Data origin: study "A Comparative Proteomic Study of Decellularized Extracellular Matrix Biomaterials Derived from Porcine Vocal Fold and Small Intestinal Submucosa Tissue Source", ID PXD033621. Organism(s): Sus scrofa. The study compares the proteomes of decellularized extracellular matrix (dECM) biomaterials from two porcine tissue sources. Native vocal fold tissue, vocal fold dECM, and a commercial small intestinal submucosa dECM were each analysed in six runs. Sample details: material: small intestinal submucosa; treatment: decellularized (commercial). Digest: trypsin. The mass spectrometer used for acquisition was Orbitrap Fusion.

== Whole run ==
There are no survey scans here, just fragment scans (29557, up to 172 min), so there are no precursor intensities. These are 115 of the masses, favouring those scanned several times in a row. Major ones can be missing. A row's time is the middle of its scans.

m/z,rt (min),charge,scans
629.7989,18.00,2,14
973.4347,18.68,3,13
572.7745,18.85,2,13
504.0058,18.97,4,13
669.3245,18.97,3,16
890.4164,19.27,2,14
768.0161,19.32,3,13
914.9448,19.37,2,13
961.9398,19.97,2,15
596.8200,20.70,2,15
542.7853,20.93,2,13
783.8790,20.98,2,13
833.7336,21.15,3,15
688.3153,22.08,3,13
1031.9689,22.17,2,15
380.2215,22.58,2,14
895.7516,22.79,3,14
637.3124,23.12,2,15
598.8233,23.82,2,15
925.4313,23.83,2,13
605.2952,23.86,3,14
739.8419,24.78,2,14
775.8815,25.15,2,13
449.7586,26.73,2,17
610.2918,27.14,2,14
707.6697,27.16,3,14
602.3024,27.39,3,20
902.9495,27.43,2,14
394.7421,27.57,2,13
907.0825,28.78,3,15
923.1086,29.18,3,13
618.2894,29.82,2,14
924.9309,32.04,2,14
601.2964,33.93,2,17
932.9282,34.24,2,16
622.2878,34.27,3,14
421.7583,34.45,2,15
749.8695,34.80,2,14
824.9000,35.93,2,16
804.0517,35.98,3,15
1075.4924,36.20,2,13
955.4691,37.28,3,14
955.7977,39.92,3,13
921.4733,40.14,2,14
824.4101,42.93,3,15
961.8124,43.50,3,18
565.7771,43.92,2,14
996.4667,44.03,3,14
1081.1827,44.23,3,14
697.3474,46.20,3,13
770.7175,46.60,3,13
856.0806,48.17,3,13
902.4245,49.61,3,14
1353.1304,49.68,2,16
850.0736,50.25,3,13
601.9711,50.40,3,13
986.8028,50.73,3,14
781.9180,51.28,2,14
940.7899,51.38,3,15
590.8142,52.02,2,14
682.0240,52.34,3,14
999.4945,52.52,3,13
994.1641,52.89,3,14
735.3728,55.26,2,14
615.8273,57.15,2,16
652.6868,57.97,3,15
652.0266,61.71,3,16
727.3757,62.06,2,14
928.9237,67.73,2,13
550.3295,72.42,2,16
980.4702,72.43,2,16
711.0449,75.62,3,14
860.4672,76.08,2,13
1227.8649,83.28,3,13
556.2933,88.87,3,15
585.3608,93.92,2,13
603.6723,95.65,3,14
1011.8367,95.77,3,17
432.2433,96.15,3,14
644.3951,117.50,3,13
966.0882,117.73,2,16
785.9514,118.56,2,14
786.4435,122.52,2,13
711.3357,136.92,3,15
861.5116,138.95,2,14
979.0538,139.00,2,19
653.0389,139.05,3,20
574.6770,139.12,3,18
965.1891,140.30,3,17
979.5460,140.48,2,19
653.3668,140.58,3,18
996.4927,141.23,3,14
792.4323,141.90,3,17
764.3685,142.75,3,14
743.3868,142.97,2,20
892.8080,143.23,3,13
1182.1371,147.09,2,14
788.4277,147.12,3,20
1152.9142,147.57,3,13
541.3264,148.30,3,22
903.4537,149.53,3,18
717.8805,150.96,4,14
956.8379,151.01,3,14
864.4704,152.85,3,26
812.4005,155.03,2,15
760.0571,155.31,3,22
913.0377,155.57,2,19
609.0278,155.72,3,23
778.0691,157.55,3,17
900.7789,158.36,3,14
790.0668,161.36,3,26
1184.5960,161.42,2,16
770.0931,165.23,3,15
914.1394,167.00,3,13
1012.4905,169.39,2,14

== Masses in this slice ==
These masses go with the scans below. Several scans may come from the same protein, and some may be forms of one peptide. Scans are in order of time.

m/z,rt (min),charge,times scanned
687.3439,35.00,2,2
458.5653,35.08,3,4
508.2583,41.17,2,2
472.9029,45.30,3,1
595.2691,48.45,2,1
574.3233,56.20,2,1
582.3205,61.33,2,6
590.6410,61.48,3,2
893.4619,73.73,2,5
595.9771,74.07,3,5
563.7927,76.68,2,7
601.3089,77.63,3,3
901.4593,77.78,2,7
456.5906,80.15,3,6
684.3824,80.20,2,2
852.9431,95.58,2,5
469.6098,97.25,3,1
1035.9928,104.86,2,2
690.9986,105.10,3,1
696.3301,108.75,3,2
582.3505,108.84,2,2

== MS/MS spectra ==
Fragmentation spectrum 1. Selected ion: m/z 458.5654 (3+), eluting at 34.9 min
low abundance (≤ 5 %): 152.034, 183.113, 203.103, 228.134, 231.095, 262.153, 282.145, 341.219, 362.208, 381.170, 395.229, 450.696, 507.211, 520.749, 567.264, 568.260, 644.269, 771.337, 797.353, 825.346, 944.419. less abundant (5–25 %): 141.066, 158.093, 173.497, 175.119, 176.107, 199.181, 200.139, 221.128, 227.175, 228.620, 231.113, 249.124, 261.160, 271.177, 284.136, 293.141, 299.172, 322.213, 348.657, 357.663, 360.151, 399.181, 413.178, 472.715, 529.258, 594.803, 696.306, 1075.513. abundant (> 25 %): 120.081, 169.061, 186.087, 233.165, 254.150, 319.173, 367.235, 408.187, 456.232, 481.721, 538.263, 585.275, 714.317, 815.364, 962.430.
Annotation: 120.08 is imm(F), 158.09 is a2, 169.06 is b2-17, 175.12 is y1, 186.09 is b2, 199.18 is internal-IL-28, 200.14 is internal-NI-28, 221.13 is internal-FT-28, 227.18 is internal-IL, 228.13 is internal-NI, 228.62 is y4^2, 231.11 is internal-FT-18, 233.17 is internal-LF-28, 249.12 is internal-FT, 261.16 is internal-LF, 262.15 is y2, 271.18 is a3, 282.15 is b3-17, 284.14 is y5-18^2, 293.14 is y5^2, 299.17 is b3, 319.17 is y3, 341.22 is internal-NIL, 348.66 is y6-18^2, 357.66 is y6^2, 362.21 is internal-LFT, 395.23 is b4-17, 399.18 is y7-18^2, 408.19 is y7^2, 456.23 is y4, 472.72 is y8-18^2, 481.72 is y8^2, 507.21 is internal-FTEE, 529.26 is y9-18^2, 538.26 is y9^2, 567.26 is y5-18, 585.28 is y5, 594.80 is y10^2, 696.31 is y6-18, 714.32 is y6, 797.35 is y7-18, 815.36 is y7, 944.42 is y8-18, 962.43 is y8, 1075.51 is y9
Proposed sequence: ANILFTEEHGSR
Estimated confidence: 99%
Protein: Collagen alpha-5(VI) chain (COL6A5, A0A8D1H7U8)

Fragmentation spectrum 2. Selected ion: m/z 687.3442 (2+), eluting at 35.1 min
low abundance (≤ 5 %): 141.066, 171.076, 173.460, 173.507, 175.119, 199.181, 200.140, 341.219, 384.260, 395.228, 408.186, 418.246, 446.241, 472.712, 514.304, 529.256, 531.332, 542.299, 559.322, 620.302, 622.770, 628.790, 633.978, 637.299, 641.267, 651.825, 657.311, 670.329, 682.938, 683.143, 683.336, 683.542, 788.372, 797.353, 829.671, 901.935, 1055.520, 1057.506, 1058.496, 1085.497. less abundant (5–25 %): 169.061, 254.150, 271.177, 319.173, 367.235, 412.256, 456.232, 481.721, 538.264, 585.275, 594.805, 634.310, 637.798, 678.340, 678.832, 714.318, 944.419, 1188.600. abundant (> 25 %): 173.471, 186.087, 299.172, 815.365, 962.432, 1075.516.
Same neutral mass as scan 1, in a different charge state and at about the same time. The peaks in common include scan 1's y6, y7, y7^2, y8, y8^2, y9, y9^2 and y10^2.
Annotation: 169.06 is b2-17, 175.12 is y1, 186.09 is b2, 271.18 is a3, 299.17 is b3, 319.17 is y3, 341.22 is internal-NIL, 384.26 is a4, 395.23 is b4-17, 408.19 is y7^2, 412.26 is b4, 456.23 is y4, 472.71 is y8-18^2, 481.72 is y8^2, 529.26 is y9-18^2, 531.33 is a5, 538.26 is y9^2, 542.30 is b5-17, 559.32 is b5, 585.28 is y5, 594.81 is y10^2, 651.83 is y11^2, 678.34 is parent-18^2, 678.83 is parent-17^2, 714.32 is y6, 797.35 is y7-18, 815.37 is y7, 944.42 is y8-18, 962.43 is y8, 1055.52 is b9, 1057.51 is y9-18, 1058.50 is y9-17, 1075.52 is y9, 1188.60 is y10
Proposed sequence: ANILFTEEHGSR
Estimated confidence: 99%
Protein: Collagen alpha-5(VI) chain (COL6A5, A0A8D1H7U8)

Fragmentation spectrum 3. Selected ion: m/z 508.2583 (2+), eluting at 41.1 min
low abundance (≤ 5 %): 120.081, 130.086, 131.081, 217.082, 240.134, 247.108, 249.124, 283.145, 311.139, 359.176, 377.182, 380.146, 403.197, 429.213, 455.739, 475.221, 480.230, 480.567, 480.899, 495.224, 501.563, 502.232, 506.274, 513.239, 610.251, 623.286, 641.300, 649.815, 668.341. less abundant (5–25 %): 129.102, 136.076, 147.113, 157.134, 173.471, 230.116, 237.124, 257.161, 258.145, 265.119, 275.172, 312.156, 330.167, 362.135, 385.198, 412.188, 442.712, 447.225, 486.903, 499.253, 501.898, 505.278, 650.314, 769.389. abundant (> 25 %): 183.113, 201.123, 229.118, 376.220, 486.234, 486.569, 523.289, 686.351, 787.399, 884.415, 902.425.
Annotation: 120.08 is imm(F), 129.10 is y1-18, 130.09 is y1-17, 136.08 is imm(Y), 147.11 is y1, 201.12 is a2, 217.08 is internal-DT, 229.12 is b2, 237.12 is internal-TY-28, 247.11 is internal-TY-18, 249.12 is internal-FT, 257.16 is y2-18, 258.15 is y2-17, 265.12 is internal-TY, 275.17 is y2, 283.15 is internal-YF-28, 311.14 is internal-YF, 312.16 is b3-18, 330.17 is b3, 362.14 is internal-DTY-18, 376.22 is y3, 377.18 is internal-FTQ, 380.15 is internal-DTY, 385.20 is y6-18^2, 412.19 is internal-TYF, 442.71 is y7-18^2, 475.22 is b4-18, 499.25 is parent-18^2, 505.28 is y4-18, 513.24 is internal-TYFT, 523.29 is y4, 668.34 is y5-18, 686.35 is y5, 769.39 is y6-18, 787.40 is y6, 884.42 is y7-18, 902.43 is y7
Proposed sequence: LDTYFTQK
Estimated confidence: 99%
Protein: Collagen alpha-5(VI) chain (COL6A5, A0A8D1H7U8)

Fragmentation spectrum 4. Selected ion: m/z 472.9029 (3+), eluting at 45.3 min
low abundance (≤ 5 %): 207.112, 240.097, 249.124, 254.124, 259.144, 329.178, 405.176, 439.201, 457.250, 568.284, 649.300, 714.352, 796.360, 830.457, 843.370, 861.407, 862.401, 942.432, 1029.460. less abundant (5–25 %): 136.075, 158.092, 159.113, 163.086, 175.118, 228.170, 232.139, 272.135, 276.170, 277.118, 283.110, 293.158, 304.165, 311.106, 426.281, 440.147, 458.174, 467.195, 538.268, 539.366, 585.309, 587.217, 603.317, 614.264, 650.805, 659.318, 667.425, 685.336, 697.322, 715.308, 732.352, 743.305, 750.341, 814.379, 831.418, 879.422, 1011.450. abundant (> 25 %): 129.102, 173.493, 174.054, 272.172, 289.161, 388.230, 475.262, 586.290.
Annotation: 158.09 is y1-17, 175.12 is y1, 228.17 is b2, 232.14 is y2, 249.12 is internal-FE-28, 272.14 is y3-17, 276.17 is internal-KF, 277.12 is internal-FE, 283.11 is internal-FM(+31.99)-28, 289.16 is y3, 293.16 is y6-18^2, 311.11 is internal-FM(+31.99), 388.23 is y4, 405.18 is internal-FEQ, 439.20 is internal-KFM(+31.99), 440.15 is internal-M(+31.99)FE, 457.25 is y5-18, 458.17 is internal-FM(+31.99)F, 475.26 is y5, 538.27 is b4, 585.31 is y6-18, 586.29 is y6-17, 587.22 is internal-FM(+31.99)FE, 603.32 is y6, 650.81 is y11-17^2, 659.32 is y11^2, 685.34 is b5, 714.35 is y7-18, 796.36 is b6-18, 814.38 is b6, 862.40 is y8-17, 879.42 is y8, 942.43 is b7, 1011.45 is b8-18, 1029.46 is b8
Proposed sequence: VKFM(+31.99)FEQSVGGR
Estimated confidence: 90%
Protein: Collagen alpha-5(VI) chain (COL6A5, A0A8D1H7U8)

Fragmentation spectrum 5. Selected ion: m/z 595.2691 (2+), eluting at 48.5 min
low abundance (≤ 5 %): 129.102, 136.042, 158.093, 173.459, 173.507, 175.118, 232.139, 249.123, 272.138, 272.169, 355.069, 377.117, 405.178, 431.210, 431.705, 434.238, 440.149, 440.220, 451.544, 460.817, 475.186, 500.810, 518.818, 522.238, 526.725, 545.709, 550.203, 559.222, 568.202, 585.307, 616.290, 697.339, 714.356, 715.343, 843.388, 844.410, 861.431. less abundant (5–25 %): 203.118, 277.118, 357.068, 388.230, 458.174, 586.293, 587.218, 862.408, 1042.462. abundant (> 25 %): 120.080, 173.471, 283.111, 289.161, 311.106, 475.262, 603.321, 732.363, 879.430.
Compared with scan 4, this peptide measures about 227.16 Da lighter. Shared peaks include that scan's y1, y2, y3, y4, y5, y6 and y8. Moved by the same mass: that scan's b4 to 311.11 (b2 here), b5 to 458.17 (b3 here), b6 to 587.22 (b4 here).
Annotation: 120.08 is imm(F), 158.09 is y1-17, 175.12 is y1, 232.14 is y2, 249.12 is internal-FE-28, 272.14 is y3-17, 277.12 is internal-FE, 283.11 is a2, 289.16 is y3, 311.11 is b2, 388.23 is y4, 405.18 is internal-FEQ, 431.21 is y8-18^2, 431.71 is y8-17^2, 440.15 is internal-M(+31.99)FE, 440.22 is y8^2, 458.17 is b3, 475.26 is y5, 559.22 is a4, 585.31 is y6-18, 586.29 is y6-17, 587.22 is b4, 603.32 is y6, 714.36 is y7-18, 715.34 is y7-17, 732.36 is y7, 862.41 is y8-17, 879.43 is y8, 1042.46 is y9
Proposed sequence: FM(+31.99)FEQSVGGR
Estimated confidence: 90%
Protein: Collagen alpha-5(VI) chain (COL6A5, A0A8D1H7U8)

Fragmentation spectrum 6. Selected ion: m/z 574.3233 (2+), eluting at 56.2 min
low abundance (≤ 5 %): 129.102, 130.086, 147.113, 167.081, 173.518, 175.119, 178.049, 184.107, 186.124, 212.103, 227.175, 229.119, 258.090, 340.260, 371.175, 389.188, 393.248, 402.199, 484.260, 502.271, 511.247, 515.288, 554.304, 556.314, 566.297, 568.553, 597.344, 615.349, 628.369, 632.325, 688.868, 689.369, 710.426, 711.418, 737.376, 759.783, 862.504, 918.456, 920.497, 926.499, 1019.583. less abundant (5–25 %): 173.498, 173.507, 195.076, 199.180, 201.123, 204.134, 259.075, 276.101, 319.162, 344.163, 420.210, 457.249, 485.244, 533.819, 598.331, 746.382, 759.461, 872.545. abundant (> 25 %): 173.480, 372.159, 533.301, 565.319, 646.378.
Annotation: 129.10 is y1-18, 130.09 is y1-17, 147.11 is y1, 186.12 is y2-18, 199.18 is internal-LI-28, 204.13 is y2, 212.10 is b2-64, 227.18 is internal-LI, 258.09 is b2-18, 259.08 is b2-17, 276.10 is b2, 319.16 is y3, 340.26 is internal-LII, 371.18 is b3-18, 372.16 is b3-17, 389.19 is b3, 402.20 is y4-18, 420.21 is y4, 484.26 is b4-18, 485.24 is b4-17, 502.27 is b4, 515.29 is y5-18, 565.32 is parent-18^2, 597.34 is b5-18, 598.33 is b5-17, 615.35 is b5, 628.37 is y6-18, 646.38 is y6, 710.43 is b6-18, 711.42 is b6-17, 759.46 is y7, 872.55 is y8, 926.50 is b8-18, 1019.58 is y9
Proposed sequence: QM(+15.99)LIIITDGK
Estimated confidence: 99%
Protein: Collagen alpha-5(VI) chain (COL6A5, A0A8D1H7U8)

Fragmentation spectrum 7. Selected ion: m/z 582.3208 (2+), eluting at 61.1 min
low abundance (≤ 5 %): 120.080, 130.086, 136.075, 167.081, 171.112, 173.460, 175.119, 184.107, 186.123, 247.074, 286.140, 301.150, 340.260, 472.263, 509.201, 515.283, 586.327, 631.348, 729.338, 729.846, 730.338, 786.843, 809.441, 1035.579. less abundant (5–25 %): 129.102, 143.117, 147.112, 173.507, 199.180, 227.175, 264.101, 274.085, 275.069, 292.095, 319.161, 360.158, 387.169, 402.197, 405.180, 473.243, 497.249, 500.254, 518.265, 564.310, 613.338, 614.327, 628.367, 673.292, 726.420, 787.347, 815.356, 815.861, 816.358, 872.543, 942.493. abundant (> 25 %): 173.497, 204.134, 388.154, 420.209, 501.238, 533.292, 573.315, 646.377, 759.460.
Against scan 6, this peptide measures about 15.99 Da heavier. Recurring here: that scan's y1, y2, y3, y4, y6, y7 and y8. Moved by the same mass: scan 6's b2 to 292.10, b3 to 405.18, b4 to 518.27, b5 to 631.35, y9 to 1035.58.
Annotation: 129.10 is y1-18, 130.09 is y1-17, 147.11 is y1, 186.12 is y2-18, 199.18 is internal-LI-28, 204.13 is y2, 227.18 is internal-LI, 264.10 is a2, 274.09 is b2-18, 275.07 is b2-17, 292.10 is b2, 301.15 is y3-18, 319.16 is y3, 340.26 is internal-LII, 387.17 is b3-18, 388.15 is b3-17, 402.20 is y4-18, 405.18 is b3, 420.21 is y4, 500.25 is b4-18, 501.24 is b4-17, 515.28 is y5-18, 518.27 is b4, 533.29 is y5, 573.32 is parent-18^2, 613.34 is b5-18, 614.33 is b5-17, 628.37 is y6-18, 631.35 is b5, 646.38 is y6, 726.42 is b6-18, 759.46 is y7, 872.54 is y8, 942.49 is b8-18, 1035.58 is y9
Proposed sequence: QM(+31.99)LIIITDGK
Estimated confidence: 90%
Protein: Collagen alpha-5(VI) chain (COL6A5, A0A8D1H7U8)

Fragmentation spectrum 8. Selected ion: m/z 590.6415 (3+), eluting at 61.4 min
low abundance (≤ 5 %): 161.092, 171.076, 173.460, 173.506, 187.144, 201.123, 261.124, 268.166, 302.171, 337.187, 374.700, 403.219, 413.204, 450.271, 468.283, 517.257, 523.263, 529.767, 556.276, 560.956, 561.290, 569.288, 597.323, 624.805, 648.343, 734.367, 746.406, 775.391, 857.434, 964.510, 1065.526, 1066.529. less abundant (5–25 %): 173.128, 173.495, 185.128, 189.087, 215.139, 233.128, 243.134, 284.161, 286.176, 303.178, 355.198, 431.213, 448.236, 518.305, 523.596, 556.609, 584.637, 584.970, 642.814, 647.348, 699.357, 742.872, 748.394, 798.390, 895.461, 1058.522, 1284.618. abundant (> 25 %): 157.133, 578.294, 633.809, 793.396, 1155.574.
Annotation: 157.13 is a2, 161.09 is internal-TS-28, 171.08 is internal-TS-18, 173.13 is internal-SI-28, 185.13 is b2, 187.14 is internal-LT-28, 189.09 is internal-TS, 201.12 is internal-SI, 215.14 is internal-LT, 233.13 is internal-PY-28, 243.13 is internal-IE, 261.12 is internal-PY, 268.17 is b3-18, 284.16 is internal-LTS-18, 286.18 is b3, 302.17 is internal-LTS, 303.18 is y3, 355.20 is b4-18, 374.70 is y7^2, 431.21 is internal-TSIE, 448.24 is y8^2, 468.28 is b5-18, 518.31 is y5, 529.77 is y9^2, 569.29 is y10-18^2, 578.29 is y10^2, 584.64 is parent-18^3, 584.97 is parent-17^3, 597.32 is b6-18, 633.81 is y11-18^2, 642.81 is y11^2, 647.35 is y6, 699.36 is y12^2, 734.37 is b13^2, 742.87 is y13^2, 748.39 is y7, 793.40 is y14^2, 857.43 is b8-18, 895.46 is y8, 1058.52 is y9, 1155.57 is y10, 1284.62 is y11
Proposed sequence: ALTSIEPYFTESKGAR
Estimated confidence: 99%
Protein: Collagen alpha-5(VI) chain (COL6A5, A0A8D1H7U8)

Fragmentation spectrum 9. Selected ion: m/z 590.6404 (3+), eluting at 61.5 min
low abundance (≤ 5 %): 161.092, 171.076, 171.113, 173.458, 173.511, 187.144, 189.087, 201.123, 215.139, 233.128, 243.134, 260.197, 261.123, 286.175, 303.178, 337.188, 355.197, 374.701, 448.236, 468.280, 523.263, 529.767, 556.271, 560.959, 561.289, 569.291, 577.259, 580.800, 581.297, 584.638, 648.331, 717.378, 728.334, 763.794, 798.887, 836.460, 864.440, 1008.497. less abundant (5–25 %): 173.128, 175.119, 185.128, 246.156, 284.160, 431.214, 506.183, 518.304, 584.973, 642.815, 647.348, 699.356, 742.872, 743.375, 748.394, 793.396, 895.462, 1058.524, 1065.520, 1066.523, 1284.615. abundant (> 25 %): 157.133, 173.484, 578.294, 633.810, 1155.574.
The same precursor as scan 8 and at about the same time. Recurring here: that scan's y9^2, y10, y10^2, y11, y11^2, y12^2, y13^2 and y14^2.
Annotation: 157.13 is a2, 161.09 is internal-TS-28, 171.08 is internal-TS-18, 173.13 is internal-SI-28, 175.12 is y1, 185.13 is b2, 187.14 is internal-LT-28, 189.09 is internal-TS, 201.12 is internal-SI, 215.14 is internal-LT, 233.13 is internal-PY-28, 243.13 is internal-IE, 246.16 is y2, 261.12 is internal-PY, 286.18 is b3, 303.18 is y3, 355.20 is b4-18, 374.70 is y7^2, 431.21 is internal-TSIE, 448.24 is y8^2, 468.28 is b5-18, 518.30 is y5, 529.77 is y9^2, 569.29 is y10-18^2, 578.29 is y10^2, 584.64 is parent-18^3, 584.97 is parent-18^3 iso1, 633.81 is y11-18^2, 642.82 is y11^2, 647.35 is y6, 699.36 is y12^2, 742.87 is y13^2, 743.38 is y13^2 iso1, 748.39 is y7, 793.40 is y14^2, 895.46 is y8, 1058.52 is y9, 1155.57 is y10, 1284.62 is y11
Proposed sequence: ALTSIEPYFTESKGAR
Estimated confidence: 99%
Protein: Collagen alpha-5(VI) chain (COL6A5, A0A8D1H7U8)

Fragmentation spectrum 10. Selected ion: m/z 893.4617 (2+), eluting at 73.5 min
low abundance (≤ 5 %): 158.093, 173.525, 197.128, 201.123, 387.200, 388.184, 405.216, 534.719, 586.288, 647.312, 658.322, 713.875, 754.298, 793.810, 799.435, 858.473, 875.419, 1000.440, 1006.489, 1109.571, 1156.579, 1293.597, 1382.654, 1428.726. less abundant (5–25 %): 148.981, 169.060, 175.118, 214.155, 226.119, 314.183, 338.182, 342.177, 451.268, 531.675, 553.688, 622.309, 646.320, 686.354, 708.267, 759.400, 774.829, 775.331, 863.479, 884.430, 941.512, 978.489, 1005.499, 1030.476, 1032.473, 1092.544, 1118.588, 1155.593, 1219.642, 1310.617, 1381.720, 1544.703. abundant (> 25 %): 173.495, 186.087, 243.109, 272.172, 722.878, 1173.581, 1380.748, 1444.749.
Annotation: 158.09 is a2, 169.06 is b2-17, 175.12 is y1, 186.09 is b2, 197.13 is internal-VP, 226.12 is internal-PQ, 243.11 is b3, 272.17 is y2, 314.18 is a4, 342.18 is b4, 387.20 is y3, 646.32 is y6, 686.35 is internal-PQTLM(+15.99)V, 713.88 is y13-18^2, 722.88 is y13^2, 759.40 is y7, 858.47 is y8, 941.51 is y9-64, 1005.50 is y9, 1118.59 is y10, 1219.64 is y11, 1380.75 is y13-64, 1381.72 is b14-18, 1444.75 is y13
Proposed sequence: NAGVPQTLM(+15.99)VITSADPR
Estimated confidence: 99%
Protein: Collagen alpha-5(VI) chain (COL6A5, A0A8D1H7U8)

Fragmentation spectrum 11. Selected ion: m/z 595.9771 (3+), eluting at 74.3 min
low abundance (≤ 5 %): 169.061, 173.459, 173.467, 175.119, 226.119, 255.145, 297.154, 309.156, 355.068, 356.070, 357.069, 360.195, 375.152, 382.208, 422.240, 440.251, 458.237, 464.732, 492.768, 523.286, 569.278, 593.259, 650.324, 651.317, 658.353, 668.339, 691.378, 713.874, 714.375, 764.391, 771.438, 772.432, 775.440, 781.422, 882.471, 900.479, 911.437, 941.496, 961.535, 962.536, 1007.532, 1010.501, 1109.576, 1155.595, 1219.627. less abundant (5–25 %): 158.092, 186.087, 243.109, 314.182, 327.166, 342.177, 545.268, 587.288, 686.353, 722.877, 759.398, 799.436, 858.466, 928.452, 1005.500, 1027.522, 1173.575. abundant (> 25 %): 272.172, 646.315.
The same neutral mass as scan 10, at another charge. The peaks in common include scan 10's y1, y2, y6, y7, y8, y9, y11 and y13^2.
Annotation: 158.09 is a2, 169.06 is b2-17, 175.12 is y1, 186.09 is b2, 226.12 is internal-PQ, 243.11 is b3, 255.15 is y2-17, 272.17 is y2, 309.16 is internal-PQT-18, 314.18 is a4, 327.17 is internal-PQT, 342.18 is b4, 360.20 is internal-LM(+15.99)V, 375.15 is internal-TSAD, 382.21 is internal-GVPQ, 440.25 is internal-PQTL, 458.24 is y4, 545.27 is y5, 587.29 is internal-PQTLM(+15.99), 646.32 is y6, 650.32 is b7-18, 668.34 is b7, 686.35 is internal-PQTLM(+15.99)V, 713.87 is y13-18^2, 714.38 is y13-18^2 iso1, 722.88 is y13^2, 759.40 is y7, 764.39 is b8-17, 781.42 is b8, 858.47 is y8, 911.44 is b9-17, 928.45 is b9, 1005.50 is y9, 1010.50 is b10-17, 1027.52 is b10, 1219.63 is y11
Proposed sequence: NAGVPQTLM(+15.99)VITSADPR
Estimated confidence: 99%
Protein: Collagen alpha-5(VI) chain (COL6A5, A0A8D1H7U8)

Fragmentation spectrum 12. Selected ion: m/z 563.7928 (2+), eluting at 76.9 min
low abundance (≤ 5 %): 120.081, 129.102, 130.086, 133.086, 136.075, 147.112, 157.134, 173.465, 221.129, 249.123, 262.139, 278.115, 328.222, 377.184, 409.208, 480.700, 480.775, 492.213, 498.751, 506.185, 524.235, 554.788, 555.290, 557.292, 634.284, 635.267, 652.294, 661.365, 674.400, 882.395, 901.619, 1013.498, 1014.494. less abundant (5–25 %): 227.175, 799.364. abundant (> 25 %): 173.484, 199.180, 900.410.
Annotation: 120.08 is imm(F), 129.10 is y1-18, 130.09 is y1-17, 147.11 is y1, 199.18 is a2, 221.13 is internal-TF-28, 227.18 is b2, 249.12 is internal-TF, 262.14 is y2, 328.22 is b3, 377.18 is internal-TFQ, 409.21 is y3, 492.21 is internal-TFQD, 506.19 is internal-QDFD, 524.24 is y4, 554.79 is parent-18^2, 634.28 is y5-18, 635.27 is y5-17, 652.29 is y5, 799.36 is y6, 882.40 is y7-18, 900.41 is y7, 1013.50 is y8, 1014.49 is y8 iso1
Proposed sequence: IITFQDFDK
Estimated confidence: 99%
Protein: Collagen alpha-5(VI) chain (COL6A5, A0A8D1H7U8)

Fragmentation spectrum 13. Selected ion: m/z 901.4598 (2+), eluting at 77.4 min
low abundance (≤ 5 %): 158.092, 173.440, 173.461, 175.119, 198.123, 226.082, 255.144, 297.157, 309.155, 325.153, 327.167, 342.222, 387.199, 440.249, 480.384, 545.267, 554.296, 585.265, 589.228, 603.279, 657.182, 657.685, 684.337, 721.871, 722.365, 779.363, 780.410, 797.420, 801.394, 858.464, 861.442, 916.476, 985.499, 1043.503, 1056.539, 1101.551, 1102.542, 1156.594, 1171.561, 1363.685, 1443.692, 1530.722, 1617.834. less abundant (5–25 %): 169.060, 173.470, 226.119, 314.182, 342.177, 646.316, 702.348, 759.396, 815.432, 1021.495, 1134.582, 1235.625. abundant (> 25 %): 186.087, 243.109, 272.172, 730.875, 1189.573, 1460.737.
Against scan 11, this peptide measures about 16.00 Da heavier. Recurring here: that scan's b3, b4, y1, y2, y5, y6, y7 and y8. Shifted by that mass, divided by the ion's charge: scan 11's b10 to 1043.50, y9 to 1021.50, y11 to 1235.63, y13^2 to 730.88.
Annotation: 158.09 is a2, 169.06 is b2-17, 175.12 is y1, 186.09 is b2, 198.12 is internal-PQ-28, 226.08 is b3-17, 226.12 is internal-PQ, 243.11 is b3, 255.14 is y2-17, 272.17 is y2, 309.16 is internal-PQT-18, 314.18 is a4, 325.15 is b4-17, 327.17 is internal-PQT, 342.18 is b4, 387.20 is y3, 440.25 is internal-PQTL, 545.27 is y5, 603.28 is internal-PQTLM(+31.99), 646.32 is y6, 702.35 is internal-PQTLM(+31.99)V, 721.87 is y13-18^2, 722.37 is y13-17^2, 730.88 is y13^2, 759.40 is y7, 780.41 is y14^2, 858.46 is y8, 1021.50 is y9, 1043.50 is b10, 1134.58 is y10, 1156.59 is b11, 1235.63 is y11, 1363.69 is y12, 1460.74 is y13
Proposed sequence: NAGVPQTLM(+31.99)VITSADPR
Estimated confidence: 90%
Protein: Collagen alpha-5(VI) chain (COL6A5, A0A8D1H7U8)

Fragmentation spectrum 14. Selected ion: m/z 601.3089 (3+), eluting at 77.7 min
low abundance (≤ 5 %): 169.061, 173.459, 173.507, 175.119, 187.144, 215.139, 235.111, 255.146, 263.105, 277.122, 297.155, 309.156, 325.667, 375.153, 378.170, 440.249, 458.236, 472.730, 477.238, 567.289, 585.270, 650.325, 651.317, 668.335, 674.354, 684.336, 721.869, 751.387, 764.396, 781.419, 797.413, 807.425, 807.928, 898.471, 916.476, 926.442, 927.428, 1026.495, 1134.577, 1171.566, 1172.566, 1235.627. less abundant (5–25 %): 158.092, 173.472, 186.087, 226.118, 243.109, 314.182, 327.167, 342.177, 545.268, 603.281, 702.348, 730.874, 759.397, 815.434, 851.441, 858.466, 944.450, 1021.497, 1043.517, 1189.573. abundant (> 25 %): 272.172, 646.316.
Same neutral mass as scan 13, in a different charge state and at about the same time. Recurring here: that scan's y5, y6, y7, y8, y9, y10, y11 and y13^2.
Annotation: 158.09 is a2, 169.06 is b2-17, 175.12 is y1, 186.09 is b2, 187.14 is internal-TL-28, 215.14 is internal-TL, 226.12 is internal-PQ, 235.11 is internal-M(+31.99)V-28, 243.11 is b3, 255.15 is y2-17, 263.11 is internal-M(+31.99)V, 272.17 is y2, 277.12 is internal-LM(+31.99), 309.16 is internal-PQT-18, 314.18 is a4, 327.17 is internal-PQT, 342.18 is b4, 375.15 is internal-TSAD, 378.17 is internal-TLM(+31.99), 440.25 is internal-PQTL, 458.24 is y4, 477.24 is internal-TLM(+31.99)V, 545.27 is y5, 567.29 is b6, 603.28 is internal-PQTLM(+31.99), 646.32 is y6, 650.33 is b7-18, 668.34 is b7, 702.35 is internal-PQTLM(+31.99)V, 721.87 is y13-18^2, 730.87 is y13^2, 759.40 is y7, 764.40 is b8-17, 781.42 is b8, 858.47 is y8, 926.44 is b9-18, 927.43 is b9-17, 944.45 is b9, 1021.50 is y9, 1026.50 is b10-17, 1043.52 is b10, 1134.58 is y10, 1235.63 is y11
Proposed sequence: NAGVPQTLM(+31.99)VITSADPR
Estimated confidence: 90%
Protein: Collagen alpha-5(VI) chain (COL6A5, A0A8D1H7U8)

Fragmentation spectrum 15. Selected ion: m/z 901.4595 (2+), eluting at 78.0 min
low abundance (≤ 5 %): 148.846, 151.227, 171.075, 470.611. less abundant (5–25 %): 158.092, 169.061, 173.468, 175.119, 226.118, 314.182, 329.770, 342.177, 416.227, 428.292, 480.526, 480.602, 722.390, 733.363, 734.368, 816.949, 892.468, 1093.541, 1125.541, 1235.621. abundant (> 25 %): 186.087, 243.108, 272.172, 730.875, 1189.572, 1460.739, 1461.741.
Annotation: -
Proposed sequence: unknown

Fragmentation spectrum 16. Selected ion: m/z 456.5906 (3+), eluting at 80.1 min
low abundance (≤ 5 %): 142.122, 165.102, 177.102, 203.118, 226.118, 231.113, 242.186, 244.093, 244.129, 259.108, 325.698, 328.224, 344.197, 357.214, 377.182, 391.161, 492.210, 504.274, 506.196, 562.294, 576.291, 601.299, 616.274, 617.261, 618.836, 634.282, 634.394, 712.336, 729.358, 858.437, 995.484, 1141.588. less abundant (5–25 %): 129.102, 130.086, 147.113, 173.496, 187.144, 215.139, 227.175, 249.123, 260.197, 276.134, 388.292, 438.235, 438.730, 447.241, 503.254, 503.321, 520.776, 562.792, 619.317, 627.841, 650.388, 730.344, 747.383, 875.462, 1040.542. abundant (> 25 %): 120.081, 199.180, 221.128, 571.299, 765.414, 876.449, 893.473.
Compared with scan 12, the neutral mass is about 241.18 Da heavier. Recurring here: that scan's b2, b3 and y1. Moved by the same mass: that scan's y2 to 503.32 (y4 here), y3 to 650.39 (y5 here), y4 to 765.41 (y6 here), y5 to 893.47 (y7 here), y6 to 1040.54 (y8 here).
Annotation: 120.08 is imm(F), 129.10 is y1-18, 130.09 is y1-17, 147.11 is y1, 187.14 is internal-IT-28, 199.18 is a2, 215.14 is internal-IT, 221.13 is internal-TF-28, 227.18 is b2, 231.11 is internal-TF-18, 242.19 is y2-18, 244.09 is internal-QD, 244.13 is internal-DK, 249.12 is internal-TF, 260.20 is y2, 276.13 is internal-FQ, 325.70 is y5^2, 328.22 is b3, 357.21 is internal-DKL, 377.18 is internal-TFQ, 388.29 is y3, 391.16 is internal-FQD, 438.24 is y7-18^2, 438.73 is y7-17^2, 447.24 is y7^2, 492.21 is internal-TFQD, 503.32 is y4, 520.78 is y8^2, 562.29 is y9-18^2, 562.79 is y9-18^2 iso1, 571.30 is y9^2, 618.84 is y10-18^2, 627.84 is y10^2, 650.39 is y5, 765.41 is y6, 875.46 is y7-18, 876.45 is y7-17, 893.47 is y7, 1040.54 is y8, 1141.59 is y9
Proposed sequence: IITFQDFDKLK
Estimated confidence: 99%
Protein: Collagen alpha-5(VI) chain (COL6A5, A0A8D1H7U8)

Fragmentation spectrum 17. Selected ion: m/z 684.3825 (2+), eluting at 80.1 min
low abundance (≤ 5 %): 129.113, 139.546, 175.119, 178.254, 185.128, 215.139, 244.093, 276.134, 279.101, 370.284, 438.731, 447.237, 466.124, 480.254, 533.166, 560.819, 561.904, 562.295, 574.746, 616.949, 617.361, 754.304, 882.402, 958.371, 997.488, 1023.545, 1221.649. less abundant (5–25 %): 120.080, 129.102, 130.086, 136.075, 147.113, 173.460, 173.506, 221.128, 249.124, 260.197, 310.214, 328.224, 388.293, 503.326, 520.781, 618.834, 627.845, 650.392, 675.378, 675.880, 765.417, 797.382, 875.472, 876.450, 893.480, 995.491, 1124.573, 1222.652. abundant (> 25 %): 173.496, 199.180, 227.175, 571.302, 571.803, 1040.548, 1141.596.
The same neutral mass as scan 16, in a different charge state and at about the same time. Recurring here: scan 16's y6, y7, y7^2, y8, y8^2, y9, y9^2 and y10^2.
Annotation: 120.08 is imm(F), 129.10 is y1-18, 130.09 is y1-17, 147.11 is y1, 199.18 is a2, 215.14 is internal-IT, 221.13 is internal-TF-28, 227.18 is b2, 244.09 is internal-QD, 249.12 is internal-TF, 260.20 is y2, 276.13 is internal-FQ, 310.21 is b3-18, 328.22 is b3, 370.28 is y3-18, 388.29 is y3, 438.73 is y7-17^2, 447.24 is y7^2, 503.33 is y4, 520.78 is y8^2, 562.30 is y9-18^2, 571.30 is y9^2, 571.80 is y9^2 iso1, 618.83 is y10-18^2, 627.85 is y10^2, 650.39 is y5, 675.38 is parent-18^2, 675.88 is parent-17^2, 765.42 is y6, 875.47 is y7-18, 876.45 is y7-17, 893.48 is y7, 1040.55 is y8, 1124.57 is y9-17, 1141.60 is y9, 1221.65 is b10, 1222.65 is b10 iso1
Proposed sequence: IITFQDFDKLK
Estimated confidence: 99%
Protein: Collagen alpha-5(VI) chain (COL6A5, A0A8D1H7U8)

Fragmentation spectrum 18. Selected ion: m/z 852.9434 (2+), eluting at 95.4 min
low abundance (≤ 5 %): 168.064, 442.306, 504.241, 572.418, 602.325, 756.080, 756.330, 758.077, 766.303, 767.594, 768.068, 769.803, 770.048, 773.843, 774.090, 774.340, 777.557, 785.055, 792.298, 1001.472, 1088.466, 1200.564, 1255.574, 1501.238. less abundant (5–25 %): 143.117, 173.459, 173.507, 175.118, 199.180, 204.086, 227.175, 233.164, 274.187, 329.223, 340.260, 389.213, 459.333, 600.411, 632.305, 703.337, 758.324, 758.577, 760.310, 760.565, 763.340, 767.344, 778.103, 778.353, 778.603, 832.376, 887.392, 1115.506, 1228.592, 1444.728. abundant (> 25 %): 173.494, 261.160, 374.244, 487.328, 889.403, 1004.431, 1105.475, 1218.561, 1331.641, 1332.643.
Annotation: 175.12 is y1, 199.18 is internal-LI-28, 227.18 is internal-LI, 233.16 is a2, 261.16 is b2, 274.19 is y2, 340.26 is internal-LIL, 374.24 is b3, 389.21 is y3, 459.33 is a4, 487.33 is b4, 504.24 is y4, 572.42 is a5, 600.41 is b5, 632.31 is y5, 703.34 is y6, 832.38 is y7, 889.40 is y8, 1004.43 is y9, 1105.48 is y10, 1218.56 is y11, 1331.64 is y12, 1332.64 is y12 iso1, 1444.73 is y13
Proposed sequence: FLILITDGEAQDDVR
Estimated confidence: 99%
Protein: Collagen alpha-5(VI) chain (COL6A5, A0A8D1H7U8)

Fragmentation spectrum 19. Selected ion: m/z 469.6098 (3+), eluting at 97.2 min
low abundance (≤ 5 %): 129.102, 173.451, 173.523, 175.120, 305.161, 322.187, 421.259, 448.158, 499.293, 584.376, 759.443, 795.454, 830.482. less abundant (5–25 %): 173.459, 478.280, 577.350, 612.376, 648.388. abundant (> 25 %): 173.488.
Annotation: 175.12 is y1, 305.16 is y2-17, 322.19 is y2, 421.26 is y3, 478.28 is y4, 499.29 is b5, 577.35 is y5, 612.38 is b6, 648.39 is y6, 759.44 is b7, 795.45 is y7, 830.48 is b8
Proposed sequence: DKGVVIFAVGVFR
Estimated confidence: 99%
Protein: Collagen alpha-5(VI) chain (COL6A5, A0A8D1H7U8)

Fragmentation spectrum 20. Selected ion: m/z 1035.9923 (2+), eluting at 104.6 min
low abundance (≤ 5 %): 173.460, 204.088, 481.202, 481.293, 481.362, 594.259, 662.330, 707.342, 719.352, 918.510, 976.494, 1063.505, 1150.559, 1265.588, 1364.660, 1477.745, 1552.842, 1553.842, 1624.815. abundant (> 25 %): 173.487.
Annotation: 594.26 is b5, 662.33 is y5, 707.34 is b6, 719.35 is y6, 976.49 is y9, 1150.56 is y11, 1265.59 is y12, 1364.66 is y13, 1477.75 is y14, 1624.82 is y15
Proposed sequence: ADIM(+15.99)FLVDSSGSIGPENFR
Estimated confidence: 90%
Protein: Collagen alpha-5(VI) chain (COL6A5, A0A8D1H7U8)

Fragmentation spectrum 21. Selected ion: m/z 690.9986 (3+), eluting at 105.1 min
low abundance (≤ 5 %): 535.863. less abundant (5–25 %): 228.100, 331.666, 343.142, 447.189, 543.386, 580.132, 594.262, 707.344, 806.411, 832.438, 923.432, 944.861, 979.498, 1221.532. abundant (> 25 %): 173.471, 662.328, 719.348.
Same neutral mass as scan 20, in a different charge state and at about the same time. The peaks in common include scan 20's b5, b6, y5 and y6.
Annotation: 331.67 is y5^2, 447.19 is b4, 594.26 is b5, 662.33 is y5, 707.34 is b6, 719.35 is y6, 806.41 is b7, 832.44 is y7, 1221.53 is b12-18
Proposed sequence: ADIM(+15.99)FLVDSSGSIGPENFR
Estimated confidence: 90%
Protein: Collagen alpha-5(VI) chain (COL6A5, A0A8D1H7U8)

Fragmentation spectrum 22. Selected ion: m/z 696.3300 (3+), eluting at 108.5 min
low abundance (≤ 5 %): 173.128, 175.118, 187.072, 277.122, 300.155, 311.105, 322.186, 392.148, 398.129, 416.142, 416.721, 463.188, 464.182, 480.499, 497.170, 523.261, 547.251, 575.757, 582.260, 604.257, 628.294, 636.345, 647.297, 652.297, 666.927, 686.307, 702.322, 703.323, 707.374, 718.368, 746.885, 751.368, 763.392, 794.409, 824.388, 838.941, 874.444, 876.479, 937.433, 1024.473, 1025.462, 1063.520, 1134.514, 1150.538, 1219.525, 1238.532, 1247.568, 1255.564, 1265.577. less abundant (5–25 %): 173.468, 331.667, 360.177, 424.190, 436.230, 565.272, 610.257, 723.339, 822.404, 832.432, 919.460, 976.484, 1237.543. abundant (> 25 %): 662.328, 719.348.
Against scan 21, this peptide measures about 15.99 Da heavier. The peaks in common include scan 21's y5, y5^2, y6 and y7. Moved by the same mass: scan 21's b4 to 463.19, b5 to 610.26, b6 to 723.34, b7 to 822.40.
Annotation: 175.12 is y1, 187.07 is b2, 277.12 is internal-IM(+31.99), 300.16 is b3, 311.11 is internal-M(+31.99)F, 322.19 is y2, 331.67 is y5^2, 360.18 is y6^2, 392.15 is internal-DIM(+31.99), 416.72 is y7^2, 424.19 is internal-IM(+31.99)F, 436.23 is y3, 463.19 is b4, 523.26 is y10-18^2, 565.27 is y4, 582.26 is a5, 610.26 is b5, 662.33 is y5, 702.32 is y6-17, 719.35 is y6, 723.34 is b6, 794.41 is a7, 822.40 is b7, 832.43 is y7, 919.46 is y8, 937.43 is b8, 976.48 is y9, 1024.47 is b9, 1063.52 is y10, 1150.54 is y11, 1237.54 is b12-18, 1247.57 is y12-18, 1255.56 is b12, 1265.58 is y12
Proposed sequence: ADIM(+31.99)FLVDSSGSIGPENFR
Estimated confidence: 90%
Protein: Collagen alpha-5(VI) chain (COL6A5, A0A8D1H7U8)

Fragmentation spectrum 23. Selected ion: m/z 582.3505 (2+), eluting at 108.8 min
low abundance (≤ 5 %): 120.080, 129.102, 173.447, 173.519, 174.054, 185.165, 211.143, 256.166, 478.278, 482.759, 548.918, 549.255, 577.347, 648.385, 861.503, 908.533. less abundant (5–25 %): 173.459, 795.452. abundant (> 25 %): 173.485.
Compared with scan 19, this peptide measures about 243.12 Da lighter. Shared peaks include scan 19's y4, y5, y6 and y7. Moved by the same mass: that scan's b5 to 256.17 (b3 here).
Annotation: 120.08 is imm(F), 129.10 is a2, 256.17 is b3, 478.28 is y4, 577.35 is y5, 648.39 is y6, 795.45 is y7, 908.53 is y8
Proposed sequence: GVVIFAVGVFR
Estimated confidence: 99%
Protein: Collagen alpha-5(VI) chain (COL6A5, A0A8D1H7U8)

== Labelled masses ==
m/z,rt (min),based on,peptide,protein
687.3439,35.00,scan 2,ANILFTEEHGSR,COL6A5
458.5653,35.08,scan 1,ANILFTEEHGSR,COL6A5
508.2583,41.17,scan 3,LDTYFTQK,COL6A5
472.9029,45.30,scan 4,VKFM(+31.99)FEQSVGGR,COL6A5
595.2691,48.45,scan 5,FM(+31.99)FEQSVGGR,COL6A5
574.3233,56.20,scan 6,QM(+15.99)LIIITDGK,COL6A5
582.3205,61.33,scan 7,QM(+31.99)LIIITDGK,COL6A5
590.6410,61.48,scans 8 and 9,ALTSIEPYFTESKGAR,COL6A5
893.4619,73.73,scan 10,NAGVPQTLM(+15.99)VITSADPR,COL6A5
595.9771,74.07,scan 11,NAGVPQTLM(+15.99)VITSADPR,COL6A5
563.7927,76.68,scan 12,IITFQDFDK,COL6A5
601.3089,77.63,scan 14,NAGVPQTLM(+31.99)VITSADPR,COL6A5
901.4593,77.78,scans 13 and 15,NAGVPQTLM(+31.99)VITSADPR,COL6A5
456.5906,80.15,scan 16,IITFQDFDKLK,COL6A5
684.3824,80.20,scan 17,IITFQDFDKLK,COL6A5
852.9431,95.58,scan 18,FLILITDGEAQDDVR,COL6A5
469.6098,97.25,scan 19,DKGVVIFAVGVFR,COL6A5
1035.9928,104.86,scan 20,ADIM(+15.99)FLVDSSGSIGPENFR,COL6A5
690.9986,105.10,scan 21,ADIM(+15.99)FLVDSSGSIGPENFR,COL6A5
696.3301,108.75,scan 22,ADIM(+31.99)FLVDSSGSIGPENFR,COL6A5
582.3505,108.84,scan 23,GVVIFAVGVFR,COL6A5

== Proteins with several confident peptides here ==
- Scans 1, 2, 3, 4, 5, 6, 7, 8, 9, 10, 11, 12, 13, 14, 16, 17, 18, 19, 20, 21, 22 and 23: 13 peptides of Collagen alpha-5(VI) chain (COL6A5, A0A8D1H7U8). These scans cover residues 622-640, 677-684, 705-720, 726-740, 748-760, 893-904, 911-920, 1084-1095, 1097-1113 and 1153-1163 of its 2593 residues.